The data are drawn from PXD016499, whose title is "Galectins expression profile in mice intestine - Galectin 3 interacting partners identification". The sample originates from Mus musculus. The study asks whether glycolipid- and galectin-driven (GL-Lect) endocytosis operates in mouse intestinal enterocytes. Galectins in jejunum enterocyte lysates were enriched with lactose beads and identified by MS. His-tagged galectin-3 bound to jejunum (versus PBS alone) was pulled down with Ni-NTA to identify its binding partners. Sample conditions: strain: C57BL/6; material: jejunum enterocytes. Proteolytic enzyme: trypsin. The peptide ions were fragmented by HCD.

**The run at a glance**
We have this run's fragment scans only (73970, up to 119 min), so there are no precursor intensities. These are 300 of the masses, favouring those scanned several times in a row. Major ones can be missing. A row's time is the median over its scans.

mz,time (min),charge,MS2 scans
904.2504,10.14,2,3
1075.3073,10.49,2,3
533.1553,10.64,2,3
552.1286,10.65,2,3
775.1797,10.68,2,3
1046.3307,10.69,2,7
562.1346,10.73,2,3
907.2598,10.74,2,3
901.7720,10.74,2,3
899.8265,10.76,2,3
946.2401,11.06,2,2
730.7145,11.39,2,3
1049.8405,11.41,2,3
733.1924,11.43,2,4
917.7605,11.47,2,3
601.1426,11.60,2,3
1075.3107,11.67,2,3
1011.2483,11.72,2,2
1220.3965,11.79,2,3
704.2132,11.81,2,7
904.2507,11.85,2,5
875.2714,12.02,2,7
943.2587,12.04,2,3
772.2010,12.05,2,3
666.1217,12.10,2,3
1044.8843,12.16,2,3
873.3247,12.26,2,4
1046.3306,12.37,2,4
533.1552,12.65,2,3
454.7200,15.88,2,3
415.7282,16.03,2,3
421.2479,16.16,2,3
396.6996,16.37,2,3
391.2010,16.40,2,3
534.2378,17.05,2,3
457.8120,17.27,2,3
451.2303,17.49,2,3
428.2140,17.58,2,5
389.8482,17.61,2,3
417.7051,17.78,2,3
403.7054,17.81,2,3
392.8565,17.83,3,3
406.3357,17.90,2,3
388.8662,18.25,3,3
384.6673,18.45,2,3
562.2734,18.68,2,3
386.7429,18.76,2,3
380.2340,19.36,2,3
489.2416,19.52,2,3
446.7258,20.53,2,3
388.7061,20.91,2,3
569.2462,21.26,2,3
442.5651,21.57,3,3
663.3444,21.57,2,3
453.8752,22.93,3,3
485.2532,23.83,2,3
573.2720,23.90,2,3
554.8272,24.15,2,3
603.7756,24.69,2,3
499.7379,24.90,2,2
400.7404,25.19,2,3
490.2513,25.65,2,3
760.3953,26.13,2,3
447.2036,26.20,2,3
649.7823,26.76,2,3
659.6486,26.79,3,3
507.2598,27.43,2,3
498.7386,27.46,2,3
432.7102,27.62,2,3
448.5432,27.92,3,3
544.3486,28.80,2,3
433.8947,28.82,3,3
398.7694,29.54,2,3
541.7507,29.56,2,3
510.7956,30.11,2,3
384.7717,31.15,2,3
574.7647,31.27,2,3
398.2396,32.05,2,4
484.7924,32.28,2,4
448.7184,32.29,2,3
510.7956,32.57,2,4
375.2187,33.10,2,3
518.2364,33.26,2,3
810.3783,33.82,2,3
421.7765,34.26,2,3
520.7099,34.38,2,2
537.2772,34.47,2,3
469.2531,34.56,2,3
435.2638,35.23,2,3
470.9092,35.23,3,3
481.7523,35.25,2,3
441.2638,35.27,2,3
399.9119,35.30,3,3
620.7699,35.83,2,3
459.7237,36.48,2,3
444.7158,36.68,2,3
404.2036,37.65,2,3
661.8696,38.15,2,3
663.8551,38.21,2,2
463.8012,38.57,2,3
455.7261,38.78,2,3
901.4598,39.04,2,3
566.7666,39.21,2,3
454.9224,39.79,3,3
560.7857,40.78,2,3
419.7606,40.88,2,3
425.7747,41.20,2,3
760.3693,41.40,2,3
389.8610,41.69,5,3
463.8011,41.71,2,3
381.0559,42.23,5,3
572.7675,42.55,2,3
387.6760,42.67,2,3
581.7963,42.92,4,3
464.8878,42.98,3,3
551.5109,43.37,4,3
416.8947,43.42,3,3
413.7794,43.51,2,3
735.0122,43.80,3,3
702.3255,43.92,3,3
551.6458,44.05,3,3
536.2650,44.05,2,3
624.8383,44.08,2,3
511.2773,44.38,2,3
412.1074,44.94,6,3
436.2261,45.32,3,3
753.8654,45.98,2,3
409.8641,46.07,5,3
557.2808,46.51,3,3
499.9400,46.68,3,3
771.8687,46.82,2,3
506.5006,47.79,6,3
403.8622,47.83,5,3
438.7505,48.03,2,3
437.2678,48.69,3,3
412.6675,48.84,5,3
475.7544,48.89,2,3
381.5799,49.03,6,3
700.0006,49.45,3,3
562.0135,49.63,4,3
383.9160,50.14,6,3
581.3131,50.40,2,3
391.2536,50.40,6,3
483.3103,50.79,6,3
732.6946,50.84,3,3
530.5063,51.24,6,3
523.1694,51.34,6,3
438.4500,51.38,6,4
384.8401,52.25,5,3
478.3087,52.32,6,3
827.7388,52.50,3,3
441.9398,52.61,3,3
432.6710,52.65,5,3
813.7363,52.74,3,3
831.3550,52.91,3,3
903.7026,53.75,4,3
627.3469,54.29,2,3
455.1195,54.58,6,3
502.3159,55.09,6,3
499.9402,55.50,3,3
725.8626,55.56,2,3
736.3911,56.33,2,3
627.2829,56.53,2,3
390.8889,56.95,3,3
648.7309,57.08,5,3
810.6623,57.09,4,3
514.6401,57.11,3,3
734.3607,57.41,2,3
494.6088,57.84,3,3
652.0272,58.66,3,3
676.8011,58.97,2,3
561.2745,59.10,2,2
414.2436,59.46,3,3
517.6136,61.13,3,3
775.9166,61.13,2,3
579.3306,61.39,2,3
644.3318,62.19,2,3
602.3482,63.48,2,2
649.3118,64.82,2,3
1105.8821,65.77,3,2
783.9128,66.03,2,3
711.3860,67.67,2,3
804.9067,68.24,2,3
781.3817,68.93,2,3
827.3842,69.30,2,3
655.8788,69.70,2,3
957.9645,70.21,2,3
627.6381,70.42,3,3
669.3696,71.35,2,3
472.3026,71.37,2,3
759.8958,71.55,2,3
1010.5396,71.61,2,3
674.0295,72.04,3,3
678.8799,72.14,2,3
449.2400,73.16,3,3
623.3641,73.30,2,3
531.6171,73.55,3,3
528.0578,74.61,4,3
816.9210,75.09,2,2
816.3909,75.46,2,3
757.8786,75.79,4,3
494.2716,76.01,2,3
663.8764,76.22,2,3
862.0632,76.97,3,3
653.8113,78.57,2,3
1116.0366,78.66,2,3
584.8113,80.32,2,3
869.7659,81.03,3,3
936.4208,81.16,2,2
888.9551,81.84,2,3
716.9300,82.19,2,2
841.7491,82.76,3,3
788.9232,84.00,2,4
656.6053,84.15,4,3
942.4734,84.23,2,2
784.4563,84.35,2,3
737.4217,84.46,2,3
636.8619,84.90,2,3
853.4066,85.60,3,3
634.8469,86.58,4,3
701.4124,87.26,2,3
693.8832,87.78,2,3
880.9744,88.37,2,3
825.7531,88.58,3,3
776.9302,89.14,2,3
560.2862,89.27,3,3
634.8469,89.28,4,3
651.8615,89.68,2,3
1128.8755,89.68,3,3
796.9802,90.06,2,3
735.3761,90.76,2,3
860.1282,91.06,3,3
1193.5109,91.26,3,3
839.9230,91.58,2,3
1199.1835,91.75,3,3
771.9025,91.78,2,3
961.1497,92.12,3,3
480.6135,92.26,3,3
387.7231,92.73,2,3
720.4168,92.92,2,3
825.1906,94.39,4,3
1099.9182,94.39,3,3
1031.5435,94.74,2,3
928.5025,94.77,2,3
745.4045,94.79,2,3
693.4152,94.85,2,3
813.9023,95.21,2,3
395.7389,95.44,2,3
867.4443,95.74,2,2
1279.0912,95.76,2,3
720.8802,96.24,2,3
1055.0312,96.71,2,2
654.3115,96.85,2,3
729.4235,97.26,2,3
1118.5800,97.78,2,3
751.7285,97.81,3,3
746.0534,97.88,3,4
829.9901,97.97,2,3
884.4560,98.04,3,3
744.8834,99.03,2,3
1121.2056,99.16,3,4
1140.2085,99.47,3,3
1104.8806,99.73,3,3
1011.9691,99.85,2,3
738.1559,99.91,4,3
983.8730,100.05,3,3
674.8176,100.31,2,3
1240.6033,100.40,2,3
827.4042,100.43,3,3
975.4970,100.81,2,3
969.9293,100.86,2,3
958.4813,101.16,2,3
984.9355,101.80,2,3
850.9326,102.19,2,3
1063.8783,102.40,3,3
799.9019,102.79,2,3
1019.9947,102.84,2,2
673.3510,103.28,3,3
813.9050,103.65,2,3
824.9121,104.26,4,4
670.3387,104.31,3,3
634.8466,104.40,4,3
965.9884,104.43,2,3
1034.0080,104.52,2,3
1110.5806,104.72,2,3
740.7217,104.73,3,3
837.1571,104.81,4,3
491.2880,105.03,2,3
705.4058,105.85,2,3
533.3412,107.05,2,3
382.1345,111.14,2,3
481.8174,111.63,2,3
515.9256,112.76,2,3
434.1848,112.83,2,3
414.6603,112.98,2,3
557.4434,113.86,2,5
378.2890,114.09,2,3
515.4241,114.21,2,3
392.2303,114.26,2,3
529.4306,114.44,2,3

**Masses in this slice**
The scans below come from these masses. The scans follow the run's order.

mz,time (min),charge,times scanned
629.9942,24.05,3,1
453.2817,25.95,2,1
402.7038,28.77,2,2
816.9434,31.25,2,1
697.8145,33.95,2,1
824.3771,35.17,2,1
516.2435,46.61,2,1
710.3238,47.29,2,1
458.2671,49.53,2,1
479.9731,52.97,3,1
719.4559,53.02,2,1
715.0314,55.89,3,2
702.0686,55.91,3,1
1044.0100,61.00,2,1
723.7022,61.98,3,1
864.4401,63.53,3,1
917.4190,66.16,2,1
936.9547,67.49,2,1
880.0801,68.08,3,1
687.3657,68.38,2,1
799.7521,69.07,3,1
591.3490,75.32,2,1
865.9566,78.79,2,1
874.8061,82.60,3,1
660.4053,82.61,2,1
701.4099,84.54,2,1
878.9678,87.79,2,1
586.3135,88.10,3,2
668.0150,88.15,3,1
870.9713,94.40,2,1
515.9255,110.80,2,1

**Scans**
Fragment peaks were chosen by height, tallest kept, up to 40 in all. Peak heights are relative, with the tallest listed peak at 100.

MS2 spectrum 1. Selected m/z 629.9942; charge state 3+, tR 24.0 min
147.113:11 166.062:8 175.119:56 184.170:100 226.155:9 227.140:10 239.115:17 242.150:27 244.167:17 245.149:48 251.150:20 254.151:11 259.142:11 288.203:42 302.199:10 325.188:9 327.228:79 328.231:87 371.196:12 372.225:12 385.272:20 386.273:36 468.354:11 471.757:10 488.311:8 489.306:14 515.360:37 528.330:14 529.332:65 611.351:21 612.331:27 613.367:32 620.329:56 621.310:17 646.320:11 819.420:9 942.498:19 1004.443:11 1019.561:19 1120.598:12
Rank 1: LHSHQLTEPAKDQDLR
Posterior probability: 90%
Other possibilities: -
Fragment annotation:
175.119  y1
288.203  y2
646.320  y5
942.498  y8
471.757  y8++
819.420  y14++
251.150  b2

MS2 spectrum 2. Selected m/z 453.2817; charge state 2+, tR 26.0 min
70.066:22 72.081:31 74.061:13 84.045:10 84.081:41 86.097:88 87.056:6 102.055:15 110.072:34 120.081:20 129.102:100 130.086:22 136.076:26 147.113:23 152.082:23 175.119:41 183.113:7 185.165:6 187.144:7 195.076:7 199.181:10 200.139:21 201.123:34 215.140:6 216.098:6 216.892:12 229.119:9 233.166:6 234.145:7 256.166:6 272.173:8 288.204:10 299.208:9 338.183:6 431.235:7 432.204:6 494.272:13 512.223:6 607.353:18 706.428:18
Rank 1: AKVIYVGR
Posterior probability: 99%
Other possibilities: -
Fragment annotation:
175.119  y1
494.272  y4
607.353  y5
706.428  y6
200.139  b2
299.208  b3
183.113  b2-NH3
72.081  V immonium
84.081  K-NH3 immonium
86.097  L/I immonium
136.076  Y immonium

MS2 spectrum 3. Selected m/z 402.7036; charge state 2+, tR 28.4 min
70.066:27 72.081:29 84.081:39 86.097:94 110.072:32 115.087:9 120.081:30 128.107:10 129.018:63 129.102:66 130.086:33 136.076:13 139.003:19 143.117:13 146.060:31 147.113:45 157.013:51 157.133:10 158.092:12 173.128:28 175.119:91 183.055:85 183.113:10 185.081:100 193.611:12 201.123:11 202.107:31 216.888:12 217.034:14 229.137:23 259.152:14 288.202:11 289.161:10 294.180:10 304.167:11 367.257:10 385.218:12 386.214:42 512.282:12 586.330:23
Rank 1: unidentified

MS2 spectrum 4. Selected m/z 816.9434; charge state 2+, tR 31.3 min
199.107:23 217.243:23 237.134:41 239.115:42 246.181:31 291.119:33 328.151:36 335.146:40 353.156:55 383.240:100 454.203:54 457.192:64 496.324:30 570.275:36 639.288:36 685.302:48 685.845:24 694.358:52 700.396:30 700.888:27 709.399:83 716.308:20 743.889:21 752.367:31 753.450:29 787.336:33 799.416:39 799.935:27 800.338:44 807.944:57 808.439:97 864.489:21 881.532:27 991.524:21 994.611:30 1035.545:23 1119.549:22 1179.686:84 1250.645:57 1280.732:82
Rank 1: NTHTGQIQGSLIHVK
Posterior probability: 99%
Other possibilities: -
Fragment annotation:
246.181  y2
383.240  y3
496.324  y4
994.611  y9
1179.686  y11
1280.732  y12
709.399  y13++
353.156  b3
454.203  b4
639.288  b6
752.367  b7
1250.645  b12
694.358  b13++
743.889  b14++
864.489  y8-NH3
700.396  y13-H2O++
700.888  y13-NH3++
335.146  b3-H2O
1119.549  b11-H2O
685.845  b13-NH3++
807.944  precursor-H2O++
808.439  precursor-NH3++
237.134  HV internal
239.115  TH internal

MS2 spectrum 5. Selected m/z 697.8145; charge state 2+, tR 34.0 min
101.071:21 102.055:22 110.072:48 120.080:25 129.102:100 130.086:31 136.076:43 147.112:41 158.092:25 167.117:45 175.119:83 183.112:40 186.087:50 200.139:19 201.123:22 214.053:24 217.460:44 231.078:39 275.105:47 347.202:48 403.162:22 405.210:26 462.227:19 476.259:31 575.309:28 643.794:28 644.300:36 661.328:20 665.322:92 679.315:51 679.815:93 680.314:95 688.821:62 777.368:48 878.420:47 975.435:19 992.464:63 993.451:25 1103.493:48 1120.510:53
Rank 1: (+26.02)-TM(+15.99)QNTSDLDTAR
Posterior probability: 85%
Other possibilities: -
Fragment annotation:
175.119  y1
347.202  y3
462.227  y4
575.309  y5
777.368  y7
878.420  y8
992.464  y9
1120.510  y10
275.105  b2
403.162  b3
158.092  y1-NH3
975.435  y9-NH3
1103.493  y10-NH3
101.071  Q immonium

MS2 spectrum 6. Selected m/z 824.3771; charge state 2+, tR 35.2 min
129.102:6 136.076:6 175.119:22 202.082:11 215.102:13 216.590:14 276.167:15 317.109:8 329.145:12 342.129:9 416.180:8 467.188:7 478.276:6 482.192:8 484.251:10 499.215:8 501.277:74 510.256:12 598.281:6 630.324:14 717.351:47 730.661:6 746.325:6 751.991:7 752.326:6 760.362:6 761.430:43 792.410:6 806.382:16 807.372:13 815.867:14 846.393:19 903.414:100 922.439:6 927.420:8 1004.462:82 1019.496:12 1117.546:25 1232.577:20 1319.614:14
Rank 1: VDNSS(+27.99)LTGESEPQTR
Posterior probability: 90%
Other possibilities: -
Fragment annotation:
175.119  y1
276.167  y2
501.277  y4
630.324  y5
717.351  y6
846.393  y7
903.414  y8
1004.462  y9
1117.546  y10
1232.577  y11
1319.614  y12
215.102  b2
329.145  b3
416.180  b4
484.251  y4-NH3
815.867  precursor-NH3++
202.082  NS internal
317.109  DNS internal

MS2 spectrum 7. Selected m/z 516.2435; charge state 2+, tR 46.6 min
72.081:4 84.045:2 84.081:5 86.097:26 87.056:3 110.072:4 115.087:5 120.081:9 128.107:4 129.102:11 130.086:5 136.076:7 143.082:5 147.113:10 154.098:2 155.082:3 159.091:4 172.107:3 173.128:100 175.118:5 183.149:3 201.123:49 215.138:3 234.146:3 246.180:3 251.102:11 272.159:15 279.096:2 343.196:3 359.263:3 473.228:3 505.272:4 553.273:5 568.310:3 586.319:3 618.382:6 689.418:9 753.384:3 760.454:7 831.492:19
Rank 1: DYSLSGAYR
Posterior probability: 90%
Other possibilities: -
Fragment annotation:
175.118  y1
553.273  y5
753.384  y7
279.096  b2
251.102  a2
86.097  L/I immonium
136.076  Y immonium
Likely co-fragmented peptide: SIAAATSALVK/2 at m/z 516.31, with y1 147.113, b2 201.123, y2 246.180, b3 272.159, b4 343.196, y3 359.263, y6 618.382, y7 689.418, y8 760.454, y9 831.492

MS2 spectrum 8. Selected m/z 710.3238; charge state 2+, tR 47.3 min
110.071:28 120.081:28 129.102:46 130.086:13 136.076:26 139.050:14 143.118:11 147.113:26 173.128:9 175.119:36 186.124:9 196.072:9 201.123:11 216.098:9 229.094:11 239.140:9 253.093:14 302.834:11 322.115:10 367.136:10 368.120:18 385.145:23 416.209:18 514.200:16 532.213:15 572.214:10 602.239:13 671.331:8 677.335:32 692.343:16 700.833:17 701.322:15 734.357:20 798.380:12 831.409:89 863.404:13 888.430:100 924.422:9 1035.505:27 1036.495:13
Rank 1: no confident match

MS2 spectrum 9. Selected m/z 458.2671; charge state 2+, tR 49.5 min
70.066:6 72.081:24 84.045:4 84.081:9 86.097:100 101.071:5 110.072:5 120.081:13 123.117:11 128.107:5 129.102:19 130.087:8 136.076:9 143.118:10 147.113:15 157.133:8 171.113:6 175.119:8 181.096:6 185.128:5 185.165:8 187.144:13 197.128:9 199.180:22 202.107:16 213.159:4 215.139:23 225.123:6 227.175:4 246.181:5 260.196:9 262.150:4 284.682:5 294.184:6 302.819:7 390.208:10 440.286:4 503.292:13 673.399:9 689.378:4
Rank 1: ELGLLQSR
Posterior probability: 99%
Other possibilities: -
Fragment annotation:
175.119  y1
262.150  y2
390.208  y3
503.292  y4
673.399  y6
225.123  b2-H2O
215.139  a2
84.045  E-H2O immonium
86.097  L/I immonium
101.071  Q immonium

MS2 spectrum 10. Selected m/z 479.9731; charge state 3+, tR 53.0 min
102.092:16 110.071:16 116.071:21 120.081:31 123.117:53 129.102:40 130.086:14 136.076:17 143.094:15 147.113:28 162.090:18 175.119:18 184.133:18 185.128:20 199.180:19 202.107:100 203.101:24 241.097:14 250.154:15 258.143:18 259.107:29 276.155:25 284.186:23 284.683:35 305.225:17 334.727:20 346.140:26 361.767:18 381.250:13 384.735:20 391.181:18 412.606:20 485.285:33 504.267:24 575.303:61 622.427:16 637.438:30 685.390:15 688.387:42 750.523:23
Rank 1: KKPLGLLIALDEK
Posterior probability: 99%
Other possibilities: -
Fragment annotation:
147.113  y1
276.155  y2
391.181  y3
504.267  y4
575.303  y5
688.387  y6
129.102  b2++
637.438  b6
750.523  b7
130.086  y1-NH3
258.143  y2-H2O
381.250  PLGL internal

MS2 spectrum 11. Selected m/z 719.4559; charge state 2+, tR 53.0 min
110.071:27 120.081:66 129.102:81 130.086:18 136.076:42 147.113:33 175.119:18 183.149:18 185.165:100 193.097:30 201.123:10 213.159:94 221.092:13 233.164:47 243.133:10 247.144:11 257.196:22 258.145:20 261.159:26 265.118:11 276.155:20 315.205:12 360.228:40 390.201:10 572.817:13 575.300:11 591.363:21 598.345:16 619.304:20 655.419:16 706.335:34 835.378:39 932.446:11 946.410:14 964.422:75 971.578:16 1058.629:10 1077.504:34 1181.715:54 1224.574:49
Same neutral mass as scan 10, in a different charge state and at about the same time. Shared peaks include that scan's y1, y2 and y5.
Rank 1: KKPLGLLIALDEK
Posterior probability: 99%
Other possibilities: -
Fragment annotation:
147.113  y1
276.155  y2
575.300  y5
971.578  y9
1181.715  y11
591.363  y11++
257.196  b2
129.102  y1-H2O
130.086  y1-NH3
258.145  y2-H2O
Likely co-fragmented peptide: IVFLEESSQQEK/2 at m/z 718.87, with b2 213.159, b3 360.228, y5 619.304, y6 706.335, y7 835.378, y8 964.422, y9 1077.504, y10 1224.574

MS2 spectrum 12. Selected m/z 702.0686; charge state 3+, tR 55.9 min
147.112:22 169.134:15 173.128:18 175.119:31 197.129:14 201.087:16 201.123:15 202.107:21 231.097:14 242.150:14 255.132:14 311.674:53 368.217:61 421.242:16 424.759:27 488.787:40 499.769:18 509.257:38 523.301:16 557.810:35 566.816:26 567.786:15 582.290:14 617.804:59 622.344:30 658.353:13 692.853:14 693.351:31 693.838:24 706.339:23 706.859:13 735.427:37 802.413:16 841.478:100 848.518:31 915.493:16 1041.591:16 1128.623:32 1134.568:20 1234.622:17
Rank 1: RQSHLLLQSSLPDQQLLK
Posterior probability: 90%
Other possibilities: -
Fragment annotation:
147.112  y1
841.478  y7
421.242  y7++
1041.591  y9
1128.623  y10
509.257  b4
255.132  b4++
622.344  b5
311.674  b5++
735.427  b6
368.217  b6++
424.759  b7++
488.787  b8++
523.301  b9-H2O++
566.816  b10-H2O++
173.128  SL-CO internal
201.123  SL internal
242.150  LQ internal
582.290  PDQQL internal

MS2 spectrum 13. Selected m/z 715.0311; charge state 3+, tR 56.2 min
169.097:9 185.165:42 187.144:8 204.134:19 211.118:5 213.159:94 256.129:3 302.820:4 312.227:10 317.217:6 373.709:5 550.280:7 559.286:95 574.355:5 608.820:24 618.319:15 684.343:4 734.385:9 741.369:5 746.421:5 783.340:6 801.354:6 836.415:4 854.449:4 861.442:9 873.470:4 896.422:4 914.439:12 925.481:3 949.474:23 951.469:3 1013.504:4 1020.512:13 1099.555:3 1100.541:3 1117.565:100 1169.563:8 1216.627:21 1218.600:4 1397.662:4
Rank 1: ARPFPDGLAEDIDKGEVSAR
Posterior probability: 99%
Other possibilities: -
Fragment annotation:
618.319  y6
746.421  y7
373.709  y7++
861.442  y8
1218.600  y11
836.415  y16++
684.343  b6
741.369  b7
854.449  b8
925.481  b9
1169.563  b11
1397.662  b13
949.474  b18++
211.118  b2-NH3
Likely co-fragmented peptide: LVVPASQC(+57.02)GSLIGK/2 at m/z 714.90, with y2 204.134, b2 213.159, b3 312.227, y3 317.217, y6 574.355, y7 734.385, y10 1020.512, y11 1117.565, y12 1216.627

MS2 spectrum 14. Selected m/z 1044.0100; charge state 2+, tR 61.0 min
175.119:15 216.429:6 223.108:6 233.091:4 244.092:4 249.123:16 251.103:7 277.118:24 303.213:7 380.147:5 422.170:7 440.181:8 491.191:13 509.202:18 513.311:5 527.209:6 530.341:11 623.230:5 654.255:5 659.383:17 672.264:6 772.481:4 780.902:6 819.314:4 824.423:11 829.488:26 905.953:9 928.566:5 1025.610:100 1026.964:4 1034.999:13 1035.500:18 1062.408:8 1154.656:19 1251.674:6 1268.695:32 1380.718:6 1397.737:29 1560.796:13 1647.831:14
Rank 1: EFYSYENEPVGIENLKR
Posterior probability: 99%
Other possibilities: -
Fragment annotation:
175.119  y1
303.213  y2
530.341  y4
659.383  y5
829.488  y7
928.566  y8
1025.610  y9
513.311  y9++
1154.656  y10
1268.695  y11
1397.737  y12
1560.796  y13
780.902  y13++
1647.831  y14
824.423  y14++
905.953  y15++
277.118  b2
440.181  b3
527.209  b4
819.314  b6
1062.408  b8
1251.674  y11-NH3
1380.718  y12-NH3
422.170  b3-H2O
509.202  b4-H2O
672.264  b5-H2O
249.123  a2
1034.999  precursor-H2O++
1035.500  precursor-NH3++
223.108  YS-CO internal
233.091  YS-H2O internal
244.092  EN internal
251.103  YS internal
380.147  SYE internal

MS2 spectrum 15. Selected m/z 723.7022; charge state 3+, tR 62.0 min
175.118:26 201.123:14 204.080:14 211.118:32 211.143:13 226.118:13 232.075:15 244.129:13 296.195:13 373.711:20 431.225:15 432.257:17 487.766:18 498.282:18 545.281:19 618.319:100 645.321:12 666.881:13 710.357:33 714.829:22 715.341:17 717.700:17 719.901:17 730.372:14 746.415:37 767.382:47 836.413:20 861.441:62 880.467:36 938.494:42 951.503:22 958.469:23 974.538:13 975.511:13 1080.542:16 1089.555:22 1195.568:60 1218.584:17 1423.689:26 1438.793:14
Compared with scan 13, this peptide measures about 26.01 Da heavier. Shared peaks include that scan's y6, y7, y7++, y8, y11 and y16++. Moved by the same mass: that scan's b6 to 710.357, b7 to 767.382, b8 to 880.467, b9 to 951.503, b11 to 1195.568.
Rank 1: (+26.02)-ARPFPDGLAEDIDKGEVSAR
Posterior probability: 75%
Other possibilities: -
Fragment annotation:
175.118  y1
432.257  y4
618.319  y6
746.415  y7
373.711  y7++
861.441  y8
431.225  y8++
487.766  y9++
1089.555  y10
545.281  y10++
1218.584  y11
645.321  y12++
730.372  y14++
836.413  y16++
958.469  y18++
498.282  b4
710.357  b6
767.382  b7
880.467  b8
951.503  b9
1080.542  b10
1195.568  b11
1423.689  b13
717.700  precursor-H2O+++
244.129  DK internal

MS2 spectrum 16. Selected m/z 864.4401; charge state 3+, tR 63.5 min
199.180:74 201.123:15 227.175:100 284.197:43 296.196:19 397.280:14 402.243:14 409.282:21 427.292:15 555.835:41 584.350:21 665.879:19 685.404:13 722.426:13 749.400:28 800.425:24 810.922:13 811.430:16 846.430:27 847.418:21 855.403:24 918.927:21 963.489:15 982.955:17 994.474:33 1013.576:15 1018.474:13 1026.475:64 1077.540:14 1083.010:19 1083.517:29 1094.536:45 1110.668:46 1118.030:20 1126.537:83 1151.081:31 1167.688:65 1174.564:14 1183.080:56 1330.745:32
Rank 1: LLISLSQGNRDESTNVDM(+15.99)SLVQR
Posterior probability: 90%
Other possibilities: -
Fragment annotation:
402.243  y3
749.400  y6
963.489  y8
1077.540  y9
918.927  y16++
982.955  y17++
1026.475  y18++
1083.010  y19++
1126.537  y20++
1183.080  y21++
227.175  b2
427.292  b4
584.350  y5-H2O
685.404  y6-CH4SO
800.425  y7-CH4SO
846.430  y7-H2O
994.474  y18-CH4SO++
1094.536  y20-CH4SO++
1118.030  y20-NH3++
1151.081  y21-CH4SO++
1174.564  y21-NH3++
409.282  b4-H2O
199.180  a2
201.123  IS internal
1083.517  y19++ M+1

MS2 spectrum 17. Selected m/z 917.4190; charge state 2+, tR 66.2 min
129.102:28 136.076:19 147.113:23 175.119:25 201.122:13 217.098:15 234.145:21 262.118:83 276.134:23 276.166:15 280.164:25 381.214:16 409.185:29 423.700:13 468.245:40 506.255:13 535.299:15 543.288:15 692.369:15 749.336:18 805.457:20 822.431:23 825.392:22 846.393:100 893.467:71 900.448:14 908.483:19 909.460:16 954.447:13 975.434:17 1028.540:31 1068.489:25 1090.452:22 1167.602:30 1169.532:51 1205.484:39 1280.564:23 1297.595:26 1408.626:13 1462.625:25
Rank 1: FNFQQTNEDELSFSK
Posterior probability: 99%
Other possibilities: -
Fragment annotation:
147.113  y1
234.145  y2
381.214  y3
468.245  y4
825.392  y7
954.447  y8
1068.489  y9
1169.532  y10
1297.595  y11
262.118  b2
409.185  b3
129.102  y1-H2O
692.369  y6-H2O
1280.564  y11-NH3
1408.626  y12-NH3
749.336  b6-NH3

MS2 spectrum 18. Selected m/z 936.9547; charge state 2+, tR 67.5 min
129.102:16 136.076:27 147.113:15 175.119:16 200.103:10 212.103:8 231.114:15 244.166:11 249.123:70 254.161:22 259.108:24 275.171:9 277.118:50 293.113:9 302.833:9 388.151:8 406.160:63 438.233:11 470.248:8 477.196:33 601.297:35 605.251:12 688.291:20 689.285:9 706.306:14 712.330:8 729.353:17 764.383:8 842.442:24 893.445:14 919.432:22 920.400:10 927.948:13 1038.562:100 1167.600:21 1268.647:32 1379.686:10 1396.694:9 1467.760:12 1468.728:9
Rank 1: (+42.01)-AYEAQTEPVLQYYQK
Posterior probability: 80%
Other possibilities: -
Fragment annotation:
147.113  y1
275.171  y2
438.233  y3
601.297  y4
729.353  y5
842.442  y6
1038.562  y8
1167.600  y9
1268.647  y10
1396.694  y11
1467.760  y12
277.118  b2
406.160  b3
477.196  b4
605.251  b5
706.306  b6
129.102  y1-H2O
712.330  y5-NH3
1379.686  y11-NH3
259.108  b2-H2O
388.151  b3-H2O
688.291  b6-H2O
689.285  b6-NH3
249.123  a2
927.948  precursor-H2O++
200.103  AQ internal
293.113  YE internal
136.076  Y immonium

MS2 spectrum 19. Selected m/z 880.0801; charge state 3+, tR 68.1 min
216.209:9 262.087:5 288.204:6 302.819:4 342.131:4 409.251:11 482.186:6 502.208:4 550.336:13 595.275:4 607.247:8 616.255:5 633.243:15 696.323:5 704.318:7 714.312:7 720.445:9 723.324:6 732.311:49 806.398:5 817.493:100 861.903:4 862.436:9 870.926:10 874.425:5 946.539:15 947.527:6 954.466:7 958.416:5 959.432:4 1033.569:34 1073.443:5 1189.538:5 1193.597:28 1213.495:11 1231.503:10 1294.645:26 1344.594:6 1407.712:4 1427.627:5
Rank 1: YNSHMVPEDGTLTC(+57.02)SEPGIYVLR
Posterior probability: 99%
Other possibilities: -
Fragment annotation:
288.204  y2
550.336  y4
720.445  y6
817.493  y7
409.251  y7++
946.539  y8
1033.569  y9
1193.597  y10
1294.645  y11
1407.712  y12
502.208  b4
633.243  b5
732.311  b6
958.416  b8
1073.443  b9
1231.503  b11
616.255  b11++
1344.594  b12
723.324  b13++
714.312  b6-H2O
1213.495  b11-H2O
607.247  b11-H2O++
1427.627  b13-H2O
704.318  a6
262.087  TC(+57.02) internal
342.131  PED internal

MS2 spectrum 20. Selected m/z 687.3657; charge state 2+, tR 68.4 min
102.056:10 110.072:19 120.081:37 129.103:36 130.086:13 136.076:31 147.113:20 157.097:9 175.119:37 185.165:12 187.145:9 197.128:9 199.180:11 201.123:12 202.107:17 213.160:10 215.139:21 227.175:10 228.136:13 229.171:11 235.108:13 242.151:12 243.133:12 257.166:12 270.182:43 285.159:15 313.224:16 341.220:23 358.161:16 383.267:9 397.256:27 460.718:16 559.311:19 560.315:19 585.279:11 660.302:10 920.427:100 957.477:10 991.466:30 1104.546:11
Rank 1: GVILAPYGPEW(+15.99)R
Posterior probability: 65%
Other possibilities: GVILAPYGP(+15.99)EWR (confidence 10%)
Fragment annotation under the best match:
175.119  y1
920.427  y7
460.718  y7++
991.466  y8
1104.546  y9
157.097  b2
270.182  b3
383.267  b4
585.279  y4-H2O
129.103  a2
185.165  VI-CO internal
199.180  IL-CO internal
213.160  VI internal
227.175  IL internal
102.056  E immonium
136.076  Y immonium

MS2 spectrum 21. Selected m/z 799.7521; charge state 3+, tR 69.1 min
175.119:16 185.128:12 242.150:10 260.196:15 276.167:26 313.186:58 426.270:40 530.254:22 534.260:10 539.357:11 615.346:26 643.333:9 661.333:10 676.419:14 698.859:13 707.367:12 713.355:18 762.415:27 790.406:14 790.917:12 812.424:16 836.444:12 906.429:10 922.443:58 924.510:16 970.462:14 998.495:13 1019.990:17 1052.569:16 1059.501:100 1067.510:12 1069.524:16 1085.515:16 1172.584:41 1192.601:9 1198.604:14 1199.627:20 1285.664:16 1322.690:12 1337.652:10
Rank 1: QRVEAEVGESLFQEAHEVVLK
Posterior probability: 99%
Other possibilities: -
Fragment annotation:
260.196  y2
924.510  y8
1052.569  y9
1199.627  y10
713.355  b6
812.424  b7
998.495  b9
1085.515  b10
1198.604  b11
970.462  b17++
1019.990  b18++
1069.524  b19++
1067.510  b10-H2O
534.260  b10-H2O++

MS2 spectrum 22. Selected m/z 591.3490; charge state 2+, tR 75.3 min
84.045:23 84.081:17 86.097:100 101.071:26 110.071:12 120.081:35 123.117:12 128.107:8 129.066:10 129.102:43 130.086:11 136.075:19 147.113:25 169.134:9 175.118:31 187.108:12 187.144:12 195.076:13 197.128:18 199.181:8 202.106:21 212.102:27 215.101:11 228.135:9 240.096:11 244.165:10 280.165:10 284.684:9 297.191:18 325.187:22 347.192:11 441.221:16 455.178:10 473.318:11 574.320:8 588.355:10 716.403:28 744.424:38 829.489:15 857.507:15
Rank 1: (+26.02)-QGLLGINIAEK
Posterior probability: 80%
Other possibilities: -
Fragment annotation:
147.113  y1
347.192  y3
574.320  y5
744.424  y7
857.507  y8
212.102  b2
325.187  b3
129.102  y1-H2O
130.086  y1-NH3
195.076  b2-NH3
297.191  a3
84.045  E-H2O immonium
84.081  K-NH3 immonium
86.097  L/I immonium
101.071  Q immonium

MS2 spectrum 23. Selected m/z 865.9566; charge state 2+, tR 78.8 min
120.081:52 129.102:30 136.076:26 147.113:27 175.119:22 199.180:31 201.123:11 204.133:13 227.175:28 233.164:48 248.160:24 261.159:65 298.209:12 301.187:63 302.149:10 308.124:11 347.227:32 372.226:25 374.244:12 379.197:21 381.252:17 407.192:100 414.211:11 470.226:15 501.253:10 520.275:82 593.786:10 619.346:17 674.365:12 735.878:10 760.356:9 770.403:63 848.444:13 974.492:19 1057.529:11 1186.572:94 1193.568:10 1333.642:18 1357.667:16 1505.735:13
Rank 1: LFIFH(+15.99)SSLPTAEAPGK
Posterior probability: 75%
Other possibilities: -
Fragment annotation:
147.113  y1
204.133  y2
301.187  y3
372.226  y4
770.403  y8
1357.667  y13
735.878  y14++
261.159  b2
374.244  b3
674.365  b5
129.102  y1-H2O
520.275  y11-H2O++
1193.568  y12-NH3
233.164  a2
201.123  SL internal
414.211  IFH(+15.99) internal
470.226  PTAEA internal
120.081  F immonium

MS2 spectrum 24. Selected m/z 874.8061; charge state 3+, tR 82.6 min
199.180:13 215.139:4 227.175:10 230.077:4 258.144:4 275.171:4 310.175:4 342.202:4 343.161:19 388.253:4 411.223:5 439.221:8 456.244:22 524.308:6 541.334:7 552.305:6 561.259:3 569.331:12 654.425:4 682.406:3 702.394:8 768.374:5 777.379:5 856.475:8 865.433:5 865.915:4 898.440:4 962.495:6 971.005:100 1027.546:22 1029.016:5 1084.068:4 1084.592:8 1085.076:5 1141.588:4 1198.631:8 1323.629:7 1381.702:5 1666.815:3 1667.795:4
Rank 1: LLNDLLPFC(+57.02)RPGPEGQLAATALQK
Posterior probability: 90%
Other possibilities: -
Fragment annotation:
275.171  y2
388.253  y3
971.005  y18++
1027.546  y19++
1084.068  y20++
1141.588  y21++
1198.631  y22++
227.175  b2
456.244  b4
569.331  b5
682.406  b6
258.144  y2-NH3
962.495  y18-NH3++
439.221  b4-NH3
552.305  b5-NH3
199.180  a2
541.334  a5
230.077  ND internal
342.202  DLL internal
343.161  LND internal
561.259  PFC(+57.02)R internal

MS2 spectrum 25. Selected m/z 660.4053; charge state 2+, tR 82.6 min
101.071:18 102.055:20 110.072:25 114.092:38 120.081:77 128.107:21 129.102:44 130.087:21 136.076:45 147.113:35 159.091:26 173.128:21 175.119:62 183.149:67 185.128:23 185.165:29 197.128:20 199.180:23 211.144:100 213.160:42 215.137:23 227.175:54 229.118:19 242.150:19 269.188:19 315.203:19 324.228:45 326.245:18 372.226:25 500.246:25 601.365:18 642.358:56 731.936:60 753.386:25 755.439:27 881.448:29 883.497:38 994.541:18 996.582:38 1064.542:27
Rank 1: PLILQLPIGEAR
Posterior probability: 99%
Other possibilities: -
Fragment annotation:
175.119  y1
642.358  y6
755.439  y7
883.497  y8
996.582  y9
211.144  b2
324.228  b3
183.149  a2
101.071  Q immonium
102.055  E immonium

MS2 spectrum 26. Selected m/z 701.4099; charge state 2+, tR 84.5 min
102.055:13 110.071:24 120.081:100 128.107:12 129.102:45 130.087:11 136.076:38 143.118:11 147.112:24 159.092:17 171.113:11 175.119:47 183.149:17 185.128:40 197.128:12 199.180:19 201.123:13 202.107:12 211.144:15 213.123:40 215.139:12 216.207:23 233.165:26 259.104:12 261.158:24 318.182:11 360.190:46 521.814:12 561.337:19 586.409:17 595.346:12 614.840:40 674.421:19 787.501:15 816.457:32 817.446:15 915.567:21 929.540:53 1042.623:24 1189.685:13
Rank 1: (+42.01)-GLFIIDDKGILR
Posterior probability: 65%
Other possibilities: -
Fragment annotation:
175.119  y1
586.409  y5
816.457  y7
929.540  y8
1042.623  y9
521.814  y9++
1189.685  y10
595.346  y10++
213.123  b2
360.190  b3
185.128  a2
143.118  GI-CO internal
171.113  GI internal
233.165  LF-CO internal
261.158  LF internal
120.081  F immonium

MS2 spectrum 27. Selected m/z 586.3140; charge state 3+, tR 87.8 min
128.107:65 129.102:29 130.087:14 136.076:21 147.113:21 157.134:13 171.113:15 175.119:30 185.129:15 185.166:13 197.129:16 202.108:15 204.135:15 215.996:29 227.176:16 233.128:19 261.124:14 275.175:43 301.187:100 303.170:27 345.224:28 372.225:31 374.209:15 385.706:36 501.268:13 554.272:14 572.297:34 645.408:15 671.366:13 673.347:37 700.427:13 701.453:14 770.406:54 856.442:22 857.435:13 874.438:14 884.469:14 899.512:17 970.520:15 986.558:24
Rank 1: (+42.01)-LFIFHSSLPTAEAPGK
Posterior probability: 85%
Other possibilities: -
Fragment annotation:
147.113  y1
204.135  y2
301.187  y3
372.225  y4
501.268  y5
572.297  y6
673.347  y7
770.406  y8
385.706  y8++
970.520  y10
303.170  b2
874.438  b7
129.102  y1-H2O
130.087  y1-NH3
856.442  b7-H2O
128.107  a1
275.175  a2

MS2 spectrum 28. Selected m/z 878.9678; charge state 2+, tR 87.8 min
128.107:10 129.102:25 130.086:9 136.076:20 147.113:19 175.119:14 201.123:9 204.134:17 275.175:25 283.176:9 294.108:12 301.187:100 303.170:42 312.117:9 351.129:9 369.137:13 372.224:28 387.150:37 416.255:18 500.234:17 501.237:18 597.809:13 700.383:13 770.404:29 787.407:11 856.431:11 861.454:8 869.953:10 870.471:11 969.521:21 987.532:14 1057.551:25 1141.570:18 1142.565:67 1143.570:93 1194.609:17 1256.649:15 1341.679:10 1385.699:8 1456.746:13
The same neutral mass as scan 27, at another charge and at about the same time. Shared peaks include scan 27's b2, y1, y2, y3, y4 and y8.
Rank 1: (+42.01)-LFIFHSSLPTAEAPGK
Posterior probability: 80%
Other possibilities: -
Fragment annotation:
147.113  y1
204.134  y2
301.187  y3
372.224  y4
770.404  y8
1057.551  y11
1194.609  y12
597.809  y12++
1341.679  y13
303.170  b2
416.255  b3
700.383  b5
787.407  b6
987.532  b8
1385.699  b12
1456.746  b13
129.102  y1-H2O
130.086  y1-NH3
283.176  y3-H2O
856.431  b7-H2O
969.521  b8-H2O
128.107  a1
275.175  a2
869.953  precursor-H2O++
201.123  SL internal

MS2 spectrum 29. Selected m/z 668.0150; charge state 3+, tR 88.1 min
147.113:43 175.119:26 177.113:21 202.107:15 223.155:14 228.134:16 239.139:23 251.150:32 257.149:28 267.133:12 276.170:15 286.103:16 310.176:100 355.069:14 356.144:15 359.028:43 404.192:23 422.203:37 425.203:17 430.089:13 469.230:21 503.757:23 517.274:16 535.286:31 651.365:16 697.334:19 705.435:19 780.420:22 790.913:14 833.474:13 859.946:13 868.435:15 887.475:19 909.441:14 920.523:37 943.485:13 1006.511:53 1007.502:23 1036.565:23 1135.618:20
Rank 1: (+42.01)-EIHLWFKPEELIDYK
Posterior probability: 75%
Other possibilities: -
Fragment annotation:
147.113  y1
310.176  y2
425.203  y3
651.365  y5
780.420  y6
1006.511  y8
503.757  y8++
790.913  y12++
422.203  b3
535.286  b4
868.435  b6
267.133  b2-H2O
404.192  b3-H2O
517.274  b4-H2O
257.149  a2
223.155  IH-CO internal
251.150  IH internal
276.170  FK internal
356.144  PEE internal
469.230  PEEL internal
697.334  PEELID internal

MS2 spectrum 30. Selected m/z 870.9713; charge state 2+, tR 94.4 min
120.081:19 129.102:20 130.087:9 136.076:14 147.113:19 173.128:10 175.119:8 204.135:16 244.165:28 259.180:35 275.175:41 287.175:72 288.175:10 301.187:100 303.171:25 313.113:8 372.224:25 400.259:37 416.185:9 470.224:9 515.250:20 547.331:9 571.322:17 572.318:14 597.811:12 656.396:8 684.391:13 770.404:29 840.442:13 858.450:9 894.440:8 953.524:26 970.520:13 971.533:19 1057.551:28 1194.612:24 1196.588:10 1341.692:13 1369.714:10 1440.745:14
Compared with scan 27, the neutral mass is about 15.99 Da lighter. The peaks in common include that scan's y1, y2, y3, y4, y8 and y10. Shifted by that mass: that scan's b2 to 287.175, b7 to 858.450.
Rank 1: (+26.02)-LFIFHSSLPTAEAPGK
Posterior probability: 85%
Other possibilities: -
Fragment annotation:
147.113  y1
204.135  y2
301.187  y3
372.224  y4
770.404  y8
970.520  y10
1057.551  y11
1194.612  y12
597.811  y12++
287.175  b2
400.259  b3
547.331  b4
684.391  b5
858.450  b7
971.533  b8
1369.714  b12
1440.745  b13
129.102  y1-H2O
130.087  y1-NH3
840.442  b7-H2O
953.524  b8-H2O
259.180  a2
656.396  a5
470.224  PTAEA internal
120.081  F immonium

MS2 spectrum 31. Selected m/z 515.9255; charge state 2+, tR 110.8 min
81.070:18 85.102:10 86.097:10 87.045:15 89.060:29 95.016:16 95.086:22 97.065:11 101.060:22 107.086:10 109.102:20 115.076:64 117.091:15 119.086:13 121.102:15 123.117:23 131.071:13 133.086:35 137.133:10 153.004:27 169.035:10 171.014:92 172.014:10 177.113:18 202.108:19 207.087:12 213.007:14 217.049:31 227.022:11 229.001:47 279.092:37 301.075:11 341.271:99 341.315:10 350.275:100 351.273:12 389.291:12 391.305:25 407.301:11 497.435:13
Rank 1: no reliable match

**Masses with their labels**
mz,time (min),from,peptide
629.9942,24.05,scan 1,LHSHQLTEPAKDQDLR
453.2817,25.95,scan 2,AKVIYVGR
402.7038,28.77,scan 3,unknown
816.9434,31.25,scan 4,NTHTGQIQGSLIHVK
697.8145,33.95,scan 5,(+26.02)-TM(+15.99)QNTSDLDTAR
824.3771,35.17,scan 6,VDNSS(+27.99)LTGESEPQTR
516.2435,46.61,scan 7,DYSLSGAYR
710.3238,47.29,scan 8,unknown
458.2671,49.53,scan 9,ELGLLQSR
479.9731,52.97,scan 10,KKPLGLLIALDEK
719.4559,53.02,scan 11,KKPLGLLIALDEK
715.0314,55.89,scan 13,ARPFPDGLAEDIDKGEVSAR
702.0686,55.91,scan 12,RQSHLLLQSSLPDQQLLK
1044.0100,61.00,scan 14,EFYSYENEPVGIENLKR
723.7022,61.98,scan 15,(+26.02)-ARPFPDGLAEDIDKGEVSAR (uncertain)
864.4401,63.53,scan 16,LLISLSQGNRDESTNVDM(+15.99)SLVQR
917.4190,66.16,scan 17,FNFQQTNEDELSFSK
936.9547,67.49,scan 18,(+42.01)-AYEAQTEPVLQYYQK (uncertain)
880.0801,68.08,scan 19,YNSHMVPEDGTLTC(+57.02)SEPGIYVLR
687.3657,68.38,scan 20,GVILAPYGPEW(+15.99)R (uncertain)
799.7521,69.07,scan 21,QRVEAEVGESLFQEAHEVVLK
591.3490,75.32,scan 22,(+26.02)-QGLLGINIAEK (uncertain)
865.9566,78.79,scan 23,LFIFH(+15.99)SSLPTAEAPGK (uncertain)
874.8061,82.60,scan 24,LLNDLLPFC(+57.02)RPGPEGQLAATALQK
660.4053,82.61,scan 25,PLILQLPIGEAR
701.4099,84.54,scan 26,(+42.01)-GLFIIDDKGILR (uncertain)
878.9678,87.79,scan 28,(+42.01)-LFIFHSSLPTAEAPGK (uncertain)
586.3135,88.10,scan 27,(+42.01)-LFIFHSSLPTAEAPGK
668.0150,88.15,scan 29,(+42.01)-EIHLWFKPEELIDYK (uncertain)
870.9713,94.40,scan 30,(+26.02)-LFIFHSSLPTAEAPGK
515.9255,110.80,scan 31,unknown